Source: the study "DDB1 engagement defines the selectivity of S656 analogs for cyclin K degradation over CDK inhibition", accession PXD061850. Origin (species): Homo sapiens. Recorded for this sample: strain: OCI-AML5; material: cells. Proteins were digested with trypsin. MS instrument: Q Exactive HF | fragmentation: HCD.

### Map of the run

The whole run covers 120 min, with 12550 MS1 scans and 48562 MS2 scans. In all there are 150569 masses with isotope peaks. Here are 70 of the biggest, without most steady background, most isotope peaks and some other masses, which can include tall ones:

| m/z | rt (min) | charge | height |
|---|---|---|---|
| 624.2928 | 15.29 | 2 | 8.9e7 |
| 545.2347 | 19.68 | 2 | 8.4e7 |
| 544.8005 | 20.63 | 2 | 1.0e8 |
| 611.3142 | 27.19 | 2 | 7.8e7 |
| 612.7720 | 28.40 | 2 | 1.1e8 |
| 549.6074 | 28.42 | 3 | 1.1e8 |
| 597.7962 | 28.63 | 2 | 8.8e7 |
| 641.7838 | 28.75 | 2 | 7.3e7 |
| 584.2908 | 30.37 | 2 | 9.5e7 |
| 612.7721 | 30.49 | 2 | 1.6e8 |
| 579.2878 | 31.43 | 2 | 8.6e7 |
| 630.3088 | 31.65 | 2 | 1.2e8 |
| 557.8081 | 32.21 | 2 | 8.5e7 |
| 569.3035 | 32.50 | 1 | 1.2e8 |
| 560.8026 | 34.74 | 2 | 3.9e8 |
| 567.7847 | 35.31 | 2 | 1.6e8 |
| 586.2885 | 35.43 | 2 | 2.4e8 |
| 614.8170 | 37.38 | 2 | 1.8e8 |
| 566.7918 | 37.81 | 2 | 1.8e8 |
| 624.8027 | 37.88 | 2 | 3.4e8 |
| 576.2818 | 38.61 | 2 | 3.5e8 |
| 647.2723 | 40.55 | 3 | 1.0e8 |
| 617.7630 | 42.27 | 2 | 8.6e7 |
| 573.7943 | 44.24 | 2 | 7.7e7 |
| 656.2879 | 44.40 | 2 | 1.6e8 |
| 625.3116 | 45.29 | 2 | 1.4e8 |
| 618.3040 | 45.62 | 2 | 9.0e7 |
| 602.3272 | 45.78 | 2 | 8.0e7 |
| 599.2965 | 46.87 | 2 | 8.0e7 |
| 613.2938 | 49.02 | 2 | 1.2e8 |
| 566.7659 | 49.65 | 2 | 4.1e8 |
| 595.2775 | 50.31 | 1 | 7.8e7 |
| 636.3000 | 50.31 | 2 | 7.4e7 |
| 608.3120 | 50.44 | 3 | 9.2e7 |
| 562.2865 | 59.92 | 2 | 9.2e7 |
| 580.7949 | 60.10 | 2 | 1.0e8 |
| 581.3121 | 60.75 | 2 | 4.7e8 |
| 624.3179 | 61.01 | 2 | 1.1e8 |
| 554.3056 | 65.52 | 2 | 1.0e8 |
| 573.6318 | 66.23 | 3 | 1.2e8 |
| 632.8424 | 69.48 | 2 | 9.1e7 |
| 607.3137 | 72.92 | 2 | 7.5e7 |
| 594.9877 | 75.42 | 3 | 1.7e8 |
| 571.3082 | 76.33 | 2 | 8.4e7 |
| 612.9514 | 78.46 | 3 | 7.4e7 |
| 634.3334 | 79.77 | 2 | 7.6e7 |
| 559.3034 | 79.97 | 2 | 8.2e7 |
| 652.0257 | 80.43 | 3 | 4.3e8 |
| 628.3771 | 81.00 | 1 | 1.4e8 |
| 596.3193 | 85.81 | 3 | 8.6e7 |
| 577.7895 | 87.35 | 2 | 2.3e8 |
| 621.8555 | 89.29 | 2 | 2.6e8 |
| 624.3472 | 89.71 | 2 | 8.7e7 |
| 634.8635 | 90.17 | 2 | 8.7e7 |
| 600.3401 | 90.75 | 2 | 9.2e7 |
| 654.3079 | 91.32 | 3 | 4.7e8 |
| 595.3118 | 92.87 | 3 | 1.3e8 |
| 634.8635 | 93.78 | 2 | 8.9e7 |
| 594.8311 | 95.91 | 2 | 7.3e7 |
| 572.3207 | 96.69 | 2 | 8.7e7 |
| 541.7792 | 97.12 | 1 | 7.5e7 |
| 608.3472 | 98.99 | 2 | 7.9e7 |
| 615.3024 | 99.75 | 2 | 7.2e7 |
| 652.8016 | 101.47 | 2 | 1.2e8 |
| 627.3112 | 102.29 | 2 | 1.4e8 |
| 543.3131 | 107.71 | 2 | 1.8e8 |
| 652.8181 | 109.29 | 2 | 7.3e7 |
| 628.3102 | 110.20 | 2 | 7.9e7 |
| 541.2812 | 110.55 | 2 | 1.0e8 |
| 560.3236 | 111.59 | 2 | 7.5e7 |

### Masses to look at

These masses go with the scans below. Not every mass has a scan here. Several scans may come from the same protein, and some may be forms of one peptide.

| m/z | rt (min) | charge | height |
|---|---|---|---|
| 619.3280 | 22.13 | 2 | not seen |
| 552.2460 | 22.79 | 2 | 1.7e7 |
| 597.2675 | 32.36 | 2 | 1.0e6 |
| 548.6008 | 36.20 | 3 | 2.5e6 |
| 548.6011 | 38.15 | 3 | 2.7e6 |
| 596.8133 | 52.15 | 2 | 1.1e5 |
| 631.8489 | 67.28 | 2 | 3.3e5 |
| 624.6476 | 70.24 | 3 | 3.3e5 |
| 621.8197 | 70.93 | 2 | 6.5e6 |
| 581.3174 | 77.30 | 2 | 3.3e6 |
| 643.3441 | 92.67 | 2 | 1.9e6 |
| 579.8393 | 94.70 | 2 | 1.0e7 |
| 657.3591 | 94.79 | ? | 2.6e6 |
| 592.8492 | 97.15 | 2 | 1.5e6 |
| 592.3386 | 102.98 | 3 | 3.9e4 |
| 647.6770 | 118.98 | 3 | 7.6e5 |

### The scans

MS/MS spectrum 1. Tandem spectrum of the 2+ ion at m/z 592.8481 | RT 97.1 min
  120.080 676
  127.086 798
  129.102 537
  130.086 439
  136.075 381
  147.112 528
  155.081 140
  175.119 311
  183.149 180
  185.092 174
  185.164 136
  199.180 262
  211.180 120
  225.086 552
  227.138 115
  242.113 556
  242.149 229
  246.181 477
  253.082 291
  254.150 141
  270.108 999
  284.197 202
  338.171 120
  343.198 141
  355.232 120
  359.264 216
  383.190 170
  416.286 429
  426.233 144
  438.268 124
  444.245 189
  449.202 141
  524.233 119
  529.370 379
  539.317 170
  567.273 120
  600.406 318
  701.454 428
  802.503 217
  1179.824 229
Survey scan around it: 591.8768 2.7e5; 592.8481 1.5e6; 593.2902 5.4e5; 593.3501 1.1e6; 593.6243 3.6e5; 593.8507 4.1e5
ID: [Delta:H(2)C(2)]-QDLTTALGLVK
Probability correct: 90%
Ions assigned:
ion	m/z
a(1)	127.086
y(1)-H2O	129.102
y(1)-NH3	130.086
y(1)	147.112
b(1)	155.081
a(2)	242.113
internal ALG	242.149
y(2)	246.181
b(2)-NH3	253.082
b(2)	270.108
internal LGL	284.197
internal TALG	343.198
internal ALGL	355.232
y(3)	359.264
b(3)	383.190
y(4)	416.286
y(5)	529.370
b(5)-H2O	567.273
y(6)	600.406
y(7)	701.454
y(8)	802.503

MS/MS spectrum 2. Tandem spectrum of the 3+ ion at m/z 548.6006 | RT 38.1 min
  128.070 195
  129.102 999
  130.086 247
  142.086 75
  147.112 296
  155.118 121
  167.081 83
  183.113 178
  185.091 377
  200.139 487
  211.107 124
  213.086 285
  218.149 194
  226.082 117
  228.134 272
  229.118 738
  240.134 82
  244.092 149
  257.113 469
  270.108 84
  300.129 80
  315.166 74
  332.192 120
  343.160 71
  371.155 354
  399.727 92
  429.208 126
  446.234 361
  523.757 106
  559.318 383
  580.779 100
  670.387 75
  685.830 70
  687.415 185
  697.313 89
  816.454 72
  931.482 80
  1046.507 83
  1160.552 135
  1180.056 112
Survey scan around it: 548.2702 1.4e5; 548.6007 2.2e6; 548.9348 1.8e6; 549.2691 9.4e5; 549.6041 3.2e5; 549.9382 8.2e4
ID: [Delta:H(2)C(2)]-TENLNDDEKLNNAK
Probability correct: 90%
Ions assigned:
ion	m/z
b(1)	128.070
y(1)-H2O	129.102
y(1)-NH3	130.086
y(1)	147.112
y(2)-H2O	200.139
y(2)	218.149
internal EN-H2O	226.082
internal NL	228.134
a(2)	229.118
internal EN	244.092
b(2)	257.113
internal NNA	300.129
y(3)-NH3	315.166
y(3)	332.192
a(3)	343.160
b(3)	371.155
y(7)-H2O²⁺	399.727
y(4)-NH3	429.208
y(4)	446.234
y(9)²⁺	523.757
y(5)	559.318
y(10)²⁺	580.779
y(6)-NH3	670.387
y(12)-NH3²⁺	685.830
y(6)	687.415
y(7)	816.454
y(8)	931.482
y(9)	1046.507
y(10)	1160.552

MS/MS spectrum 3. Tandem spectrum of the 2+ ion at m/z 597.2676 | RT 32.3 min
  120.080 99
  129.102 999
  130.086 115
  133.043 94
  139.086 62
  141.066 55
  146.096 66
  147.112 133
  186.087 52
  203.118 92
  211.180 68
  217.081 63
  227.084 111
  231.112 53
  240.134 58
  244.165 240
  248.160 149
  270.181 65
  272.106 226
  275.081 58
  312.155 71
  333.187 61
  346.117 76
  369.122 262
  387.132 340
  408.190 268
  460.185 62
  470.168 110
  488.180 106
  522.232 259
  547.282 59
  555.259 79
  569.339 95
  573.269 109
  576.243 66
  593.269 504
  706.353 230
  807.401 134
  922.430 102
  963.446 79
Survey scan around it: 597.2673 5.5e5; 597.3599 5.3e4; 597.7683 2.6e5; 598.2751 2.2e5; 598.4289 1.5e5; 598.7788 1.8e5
ID: C[Pyro-carbamidomethyl]KDTLANC[Carbamidomethyl]TK
Probability correct: 75%
Ions assigned:
ion	m/z
y(1)-H2O	129.102
y(1)-NH3	130.086
C(cam) immonium	133.043
y(1)	147.112
internal AN	186.087
internal DT	217.081
y(2)	248.160
b(2)	272.106
internal NC[Carbamidomethyl]	275.081
internal ANC[Carbamidomethyl]	346.117
b(3)-H2O	369.122
b(3)	387.132
y(3)	408.190
a(4)	460.185
b(4)-H2O	470.168
b(4)	488.180
y(4)	522.232
y(5)-NH3	576.243
y(5)	593.269
y(6)	706.353
y(7)	807.401
y(8)	922.430

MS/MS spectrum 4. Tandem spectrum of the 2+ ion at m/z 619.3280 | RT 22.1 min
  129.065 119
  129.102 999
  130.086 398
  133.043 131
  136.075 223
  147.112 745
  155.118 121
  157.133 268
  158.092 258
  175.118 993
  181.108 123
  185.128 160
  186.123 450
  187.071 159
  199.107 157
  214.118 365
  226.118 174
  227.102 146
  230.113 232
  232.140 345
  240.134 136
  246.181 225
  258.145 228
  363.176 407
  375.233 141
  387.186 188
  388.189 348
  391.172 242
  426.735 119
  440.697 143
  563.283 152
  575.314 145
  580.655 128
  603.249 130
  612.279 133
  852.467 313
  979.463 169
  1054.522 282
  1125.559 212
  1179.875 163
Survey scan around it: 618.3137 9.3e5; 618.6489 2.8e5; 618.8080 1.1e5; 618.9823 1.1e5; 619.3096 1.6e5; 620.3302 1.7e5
ID: none found

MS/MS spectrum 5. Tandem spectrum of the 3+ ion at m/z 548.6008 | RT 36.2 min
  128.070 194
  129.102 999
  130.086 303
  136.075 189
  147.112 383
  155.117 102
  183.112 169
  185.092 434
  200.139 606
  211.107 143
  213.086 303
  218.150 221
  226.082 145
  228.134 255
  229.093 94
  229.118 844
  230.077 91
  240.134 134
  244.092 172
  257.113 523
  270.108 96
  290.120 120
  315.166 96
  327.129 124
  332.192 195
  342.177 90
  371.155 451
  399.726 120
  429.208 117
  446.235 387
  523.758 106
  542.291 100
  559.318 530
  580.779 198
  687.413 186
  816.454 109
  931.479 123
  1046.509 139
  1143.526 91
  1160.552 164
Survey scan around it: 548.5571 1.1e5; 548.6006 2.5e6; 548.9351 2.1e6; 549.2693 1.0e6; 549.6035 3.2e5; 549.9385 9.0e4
Same precursor as scan 2, but 2 min earlier. Recurring here: scan 2's y(5), y(6), y(7), y(8), y(9), y(9)²⁺, y(10) and y(10)²⁺.
ID: [Delta:H(2)C(2)]-TENLNDDEKLNNAK
Probability correct: 90%
Ions assigned:
ion	m/z
b(1)	128.070
y(1)-H2O	129.102
y(1)-NH3	130.086
y(1)	147.112
y(2)-H2O	200.139
y(2)	218.150
internal EN-H2O	226.082
internal NL	228.134
internal NN	229.093
a(2)	229.118
internal ND	230.077
internal EN	244.092
b(2)	257.113
y(3)-NH3	315.166
y(3)	332.192
internal NLN	342.177
b(3)	371.155
y(7)-H2O²⁺	399.726
y(4)-NH3	429.208
y(4)	446.235
y(9)²⁺	523.758
y(5)-NH3	542.291
y(5)	559.318
y(10)²⁺	580.779
y(6)	687.413
y(7)	816.454
y(8)	931.479
y(9)	1046.509
y(10)-NH3	1143.526
y(10)	1160.552

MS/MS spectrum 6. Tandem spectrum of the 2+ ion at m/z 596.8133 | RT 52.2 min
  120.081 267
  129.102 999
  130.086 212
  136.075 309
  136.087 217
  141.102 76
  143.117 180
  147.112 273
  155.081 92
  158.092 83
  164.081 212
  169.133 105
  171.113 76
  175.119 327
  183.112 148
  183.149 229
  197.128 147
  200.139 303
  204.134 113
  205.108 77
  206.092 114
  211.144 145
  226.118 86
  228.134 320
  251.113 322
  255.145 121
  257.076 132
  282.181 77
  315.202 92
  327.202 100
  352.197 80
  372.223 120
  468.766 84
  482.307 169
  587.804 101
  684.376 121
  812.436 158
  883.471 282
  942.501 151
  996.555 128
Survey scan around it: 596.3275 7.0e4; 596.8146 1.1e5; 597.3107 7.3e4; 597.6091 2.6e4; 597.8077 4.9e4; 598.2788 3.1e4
ID: [Delta:H(2)C(2)]-HSPLTQMGPAK
Probability correct: 90%
Ions assigned:
ion	m/z
y(1)-H2O	129.102
y(1)-NH3	130.086
a(1)	136.087
y(1)	147.112
b(1)	164.081
y(2)-H2O	200.139
internal GPA	226.118
b(2)	251.113
y(3)	315.202
y(4)	372.223
precursor-H2O²⁺	587.804
y(9)	942.501

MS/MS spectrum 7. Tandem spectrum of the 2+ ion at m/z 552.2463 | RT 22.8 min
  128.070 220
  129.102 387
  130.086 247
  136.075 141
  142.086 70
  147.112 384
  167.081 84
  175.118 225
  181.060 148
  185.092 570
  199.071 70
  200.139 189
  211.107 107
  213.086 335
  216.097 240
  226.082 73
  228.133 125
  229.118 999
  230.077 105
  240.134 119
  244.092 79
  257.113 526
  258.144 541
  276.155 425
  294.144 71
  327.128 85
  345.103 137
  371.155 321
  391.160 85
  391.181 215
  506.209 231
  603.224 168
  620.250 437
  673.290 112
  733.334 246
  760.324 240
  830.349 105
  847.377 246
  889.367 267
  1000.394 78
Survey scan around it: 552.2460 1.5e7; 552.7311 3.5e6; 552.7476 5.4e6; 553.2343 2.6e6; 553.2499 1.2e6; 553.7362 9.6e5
Relative to scan 2, the neutral mass is about 540.30 Da lighter. Recurring here: scan 2's b(1), b(2), b(3) and y(1). Shifted by that mass: scan 2's y(7) to 276.155 (y(2) here), y(8) to 391.181 (y(3) here), y(9) to 506.209 (y(4) here), y(10) to 620.250 (y(5) here).
ID: [Delta:H(2)C(2)]-TENLNDDEK
Probability correct: 85%
Ions assigned:
ion	m/z
b(1)	128.070
y(1)-H2O	129.102
y(1)-NH3	130.086
y(1)	147.112
internal NL-CO	200.139
internal EN-CO	216.097
internal EN-H2O	226.082
internal NL	228.133
a(2)	229.118
internal ND	230.077
internal EN	244.092
b(2)	257.113
y(2)-H2O	258.144
y(2)	276.155
internal NDD	345.103
b(3)	371.155
y(3)	391.181
y(4)	506.209
y(5)-NH3	603.224
y(5)	620.250
y(6)	733.334
y(7)-NH3	830.349
y(7)	847.377

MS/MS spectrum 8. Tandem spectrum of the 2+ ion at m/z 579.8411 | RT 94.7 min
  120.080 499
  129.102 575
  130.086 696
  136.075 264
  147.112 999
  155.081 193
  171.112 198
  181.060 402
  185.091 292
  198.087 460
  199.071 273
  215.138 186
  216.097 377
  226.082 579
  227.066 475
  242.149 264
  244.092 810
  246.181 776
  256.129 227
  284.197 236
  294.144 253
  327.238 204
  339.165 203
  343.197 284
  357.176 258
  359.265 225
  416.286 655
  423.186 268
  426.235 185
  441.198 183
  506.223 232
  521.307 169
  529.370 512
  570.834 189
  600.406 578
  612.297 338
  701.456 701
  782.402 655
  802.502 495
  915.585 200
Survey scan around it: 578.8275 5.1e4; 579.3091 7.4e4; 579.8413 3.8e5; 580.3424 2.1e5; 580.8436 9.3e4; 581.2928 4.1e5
Against scan 1, the neutral mass is about 26.01 Da lighter. The peaks in common include scan 1's y(1), y(2), y(3), y(4), y(5), y(6), y(7) and y(8). Shifted by that mass: that scan's b(2) to 244.092, b(3) to 357.176.
ID: QDLTTALGLVK
Probability correct: 99%
Ions assigned:
ion	m/z
y(1)-H2O	129.102
y(1)-NH3	130.086
y(1)	147.112
internal LG	171.112
internal LT	215.138
a(2)	216.097
b(2)-H2O	226.082
b(2)-NH3	227.066
internal ALG	242.149
b(2)	244.092
y(2)	246.181
internal LGL	284.197
b(3)-H2O	339.165
internal TALG	343.197
b(3)	357.176
y(3)	359.265
y(4)	416.286
b(4)-NH3	441.198
y(5)	529.370
precursor-H2O²⁺	570.834
y(6)	600.406
b(6)-H2O	612.297
y(7)	701.456
b(8)-H2O	782.402
y(8)	802.502
y(9)	915.585

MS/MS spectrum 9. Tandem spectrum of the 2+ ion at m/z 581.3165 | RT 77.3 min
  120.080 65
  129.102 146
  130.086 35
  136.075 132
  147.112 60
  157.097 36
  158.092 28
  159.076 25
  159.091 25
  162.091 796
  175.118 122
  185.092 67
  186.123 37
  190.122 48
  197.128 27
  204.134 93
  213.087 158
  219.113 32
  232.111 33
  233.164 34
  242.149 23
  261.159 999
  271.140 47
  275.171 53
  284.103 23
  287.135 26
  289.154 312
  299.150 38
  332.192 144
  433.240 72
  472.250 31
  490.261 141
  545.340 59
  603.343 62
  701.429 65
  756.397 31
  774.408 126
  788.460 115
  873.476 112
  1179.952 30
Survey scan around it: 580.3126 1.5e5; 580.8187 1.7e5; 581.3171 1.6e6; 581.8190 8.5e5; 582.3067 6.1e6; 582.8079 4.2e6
ID: [Delta:H(2)C(2)]-VYVGNLGTGAGK
Probability correct: 85%
Ions assigned:
ion	m/z
y(1)-H2O	129.102
y(1)-NH3	130.086
Y immonium	136.075
y(1)	147.112
internal VG	157.097
internal GT	159.076
y(2)-H2O	186.123
y(2)	204.134
a(2)	261.159
b(2)-H2O	271.140
y(3)	275.171
internal GTGA	287.135
b(2)	289.154
y(4)	332.192
y(5)	433.240
y(6)-H2O	472.250
y(6)	490.261
y(7)	603.343
y(9)-H2O	756.397
y(9)	774.408
y(10)	873.476

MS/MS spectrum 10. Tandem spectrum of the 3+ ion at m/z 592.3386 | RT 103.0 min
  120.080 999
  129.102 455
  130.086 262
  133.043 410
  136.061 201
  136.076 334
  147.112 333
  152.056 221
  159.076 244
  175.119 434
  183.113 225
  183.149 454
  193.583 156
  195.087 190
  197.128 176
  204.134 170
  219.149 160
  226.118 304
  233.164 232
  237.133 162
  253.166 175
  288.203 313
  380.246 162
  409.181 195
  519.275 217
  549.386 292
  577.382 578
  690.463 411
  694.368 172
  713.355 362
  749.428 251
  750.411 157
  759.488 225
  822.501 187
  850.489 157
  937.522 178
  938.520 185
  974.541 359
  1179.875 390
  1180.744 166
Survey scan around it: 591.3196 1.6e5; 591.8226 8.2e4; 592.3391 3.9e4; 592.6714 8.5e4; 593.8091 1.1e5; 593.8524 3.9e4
ID: unknown

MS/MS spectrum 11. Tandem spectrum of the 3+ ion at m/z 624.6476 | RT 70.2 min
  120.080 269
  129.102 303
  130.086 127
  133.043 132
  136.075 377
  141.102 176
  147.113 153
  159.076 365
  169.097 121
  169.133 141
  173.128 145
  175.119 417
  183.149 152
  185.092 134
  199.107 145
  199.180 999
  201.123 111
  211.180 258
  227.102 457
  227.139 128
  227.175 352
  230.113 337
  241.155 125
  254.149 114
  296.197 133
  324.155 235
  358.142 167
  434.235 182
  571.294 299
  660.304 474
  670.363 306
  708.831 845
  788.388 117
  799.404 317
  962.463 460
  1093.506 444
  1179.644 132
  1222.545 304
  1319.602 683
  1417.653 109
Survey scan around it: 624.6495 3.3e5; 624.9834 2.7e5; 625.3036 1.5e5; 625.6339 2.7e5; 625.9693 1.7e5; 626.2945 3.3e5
ID: LISAAPPEMYEVHTASR
Probability correct: 99%
Ions assigned:
ion	m/z
Y immonium	136.075
internal AP-CO	141.102
internal SA	159.076
internal AP	169.097
internal IS-CO	173.128
y(1)	175.119
internal PE-CO	199.107
a(2)	199.180
internal IS	201.123
internal PE	227.102
b(2)	227.175
internal SAA	230.113
b(3)-H2O	296.197
internal PPE	324.155
internal PEM	358.142
y(4)	434.235
y(5)	571.294
y(11)²⁺	660.304
y(6)	670.363
y(12)²⁺	708.831
y(7)	799.404
y(8)	962.463
y(9)	1093.506
y(10)	1222.545
y(11)	1319.602

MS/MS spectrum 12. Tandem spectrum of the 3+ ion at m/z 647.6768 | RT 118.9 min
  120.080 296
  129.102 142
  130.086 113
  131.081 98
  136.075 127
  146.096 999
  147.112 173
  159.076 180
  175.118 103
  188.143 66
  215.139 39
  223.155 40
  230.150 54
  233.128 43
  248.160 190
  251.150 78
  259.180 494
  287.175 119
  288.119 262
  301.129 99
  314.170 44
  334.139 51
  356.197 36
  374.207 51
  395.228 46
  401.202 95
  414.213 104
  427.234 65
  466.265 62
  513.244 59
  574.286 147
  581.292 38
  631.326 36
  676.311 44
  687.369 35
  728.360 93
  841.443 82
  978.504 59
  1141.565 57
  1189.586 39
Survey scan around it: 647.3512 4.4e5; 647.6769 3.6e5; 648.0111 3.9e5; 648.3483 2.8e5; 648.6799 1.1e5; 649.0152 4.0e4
ID: [Delta:H(2)C(2)]-IFSAEIIYHLFDAFTK
Probability correct: 90%
Ions assigned:
ion	m/z
F immonium	120.080
y(1)-H2O	129.102
y(1)-NH3	130.086
internal SA-CO	131.081
Y immonium	136.075
y(1)	147.112
internal SA	159.076
internal HL-CO	223.155
y(2)-H2O	230.150
y(2)	248.160
internal HL	251.150
a(2)	259.180
b(2)	287.175
internal SAE	288.119
internal YH	301.129
internal AEI	314.170
internal FDA	334.139
b(3)-H2O	356.197
b(3)	374.207
y(3)	395.228
internal SAEI	401.202
internal IYH	414.213
b(4)-H2O	427.234
y(4)	466.265
internal HLFD	513.244
b(5)	574.286
y(5)	581.292
b(6)	687.369
y(6)	728.360
y(7)	841.443
y(8)	978.504
y(9)	1141.565

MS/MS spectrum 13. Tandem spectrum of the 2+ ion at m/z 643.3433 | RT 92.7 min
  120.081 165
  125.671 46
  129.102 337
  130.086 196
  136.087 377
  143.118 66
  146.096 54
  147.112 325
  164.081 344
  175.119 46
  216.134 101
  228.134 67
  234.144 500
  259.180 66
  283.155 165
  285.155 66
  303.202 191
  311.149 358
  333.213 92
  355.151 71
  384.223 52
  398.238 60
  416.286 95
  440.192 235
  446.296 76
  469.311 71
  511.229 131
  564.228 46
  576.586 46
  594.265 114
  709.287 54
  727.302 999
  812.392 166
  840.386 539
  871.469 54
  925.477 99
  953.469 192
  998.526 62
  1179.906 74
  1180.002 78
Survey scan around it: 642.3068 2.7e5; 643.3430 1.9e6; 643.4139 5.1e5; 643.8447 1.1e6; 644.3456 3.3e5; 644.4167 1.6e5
ID: [Delta:H(2)C(2)]-HFEATDILVSK
Probability correct: 90%
Ions assigned:
ion	m/z
F immonium	120.081
y(1)-H2O	129.102
y(1)-NH3	130.086
a(1)	136.087
y(1)	147.112
b(1)	164.081
y(2)-H2O	216.134
y(2)	234.144
a(2)	283.155
b(2)	311.149
y(3)	333.213
b(6)-H2O²⁺	355.151
b(3)	440.192
y(4)	446.296
b(4)	511.229
b(5)-H2O	594.265
b(6)-H2O	709.287
b(6)	727.302
a(7)	812.392
b(7)	840.386
a(8)	925.477
b(8)	953.469

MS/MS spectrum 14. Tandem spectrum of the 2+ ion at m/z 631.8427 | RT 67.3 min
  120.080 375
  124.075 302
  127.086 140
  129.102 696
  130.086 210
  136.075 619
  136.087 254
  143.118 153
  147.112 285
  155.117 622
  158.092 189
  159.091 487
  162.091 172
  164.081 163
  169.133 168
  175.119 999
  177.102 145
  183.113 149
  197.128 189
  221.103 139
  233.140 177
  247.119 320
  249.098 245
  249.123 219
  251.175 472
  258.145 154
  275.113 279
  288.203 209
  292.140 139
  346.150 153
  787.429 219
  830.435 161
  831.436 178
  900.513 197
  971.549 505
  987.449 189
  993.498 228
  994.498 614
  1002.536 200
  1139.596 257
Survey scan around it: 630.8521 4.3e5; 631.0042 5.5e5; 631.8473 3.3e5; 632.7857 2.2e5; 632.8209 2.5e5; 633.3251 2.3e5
ID: [Delta:H(2)C(2)]-QHALLQEELR
Probability correct: 55%
Ions assigned:
ion	m/z
a(1)	127.086
y(1)-NH3	158.092
y(1)	175.119
b(2)-NH3	275.113
y(2)	288.203
b(2)	292.140
b(3)-NH3	346.150
y(6)	787.429
y(7)	900.513
y(8)	971.549

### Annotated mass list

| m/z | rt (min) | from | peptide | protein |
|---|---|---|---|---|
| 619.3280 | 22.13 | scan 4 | unassigned | - |
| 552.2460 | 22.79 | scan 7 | [Delta:H(2)C(2)]-TENLNDDEK | LCP1 |
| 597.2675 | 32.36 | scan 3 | C[Pyro-carbamidomethyl]KDTLANC[Carbamidomethyl]TK (uncertain) | ARHGEF2, if the peptide is right |
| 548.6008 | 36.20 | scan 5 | [Delta:H(2)C(2)]-TENLNDDEKLNNAK | LCP1 |
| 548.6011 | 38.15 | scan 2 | [Delta:H(2)C(2)]-TENLNDDEKLNNAK | LCP1 |
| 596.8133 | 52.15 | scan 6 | [Delta:H(2)C(2)]-HSPLTQMGPAK | MRPS28 |
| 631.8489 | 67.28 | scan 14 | [Delta:H(2)C(2)]-QHALLQEELR (uncertain) | ARHGEF2, if the peptide is right |
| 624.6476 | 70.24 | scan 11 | LISAAPPEMYEVHTASR | ARHGEF2 |
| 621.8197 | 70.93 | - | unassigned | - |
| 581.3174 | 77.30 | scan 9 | [Delta:H(2)C(2)]-VYVGNLGTGAGK | SRSF7 |
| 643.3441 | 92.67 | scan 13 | [Delta:H(2)C(2)]-HFEATDILVSK | EIF5B |
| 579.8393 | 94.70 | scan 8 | QDLTTALGLVK | ARHGEF2 |
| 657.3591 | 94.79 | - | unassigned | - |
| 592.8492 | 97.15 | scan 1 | [Delta:H(2)C(2)]-QDLTTALGLVK | ARHGEF2 |
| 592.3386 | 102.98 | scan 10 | unassigned | - |
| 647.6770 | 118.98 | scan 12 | [Delta:H(2)C(2)]-IFSAEIIYHLFDAFTK | EIF5B |

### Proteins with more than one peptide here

- Scans 1, 8 and 11: 2 peptides of Rho guanine nucleotide exchange factor 2 (ARHGEF2, Q92974). These scans cover residues 413-423 and 540-556 of its 986 residues. Scans 3 and 14 may belong here too.
- Scans 2, 5 and 7: 2 peptides of Plastin-2 (LCP1, P13796). These scans cover residues 571-584 of its 627 residues.
- Scans 12 and 13: 2 peptides of Eukaryotic translation initiation factor 5B (EIF5B, O60841). These scans cover residues 1056-1071 and 1175-1185 of its 1220 residues.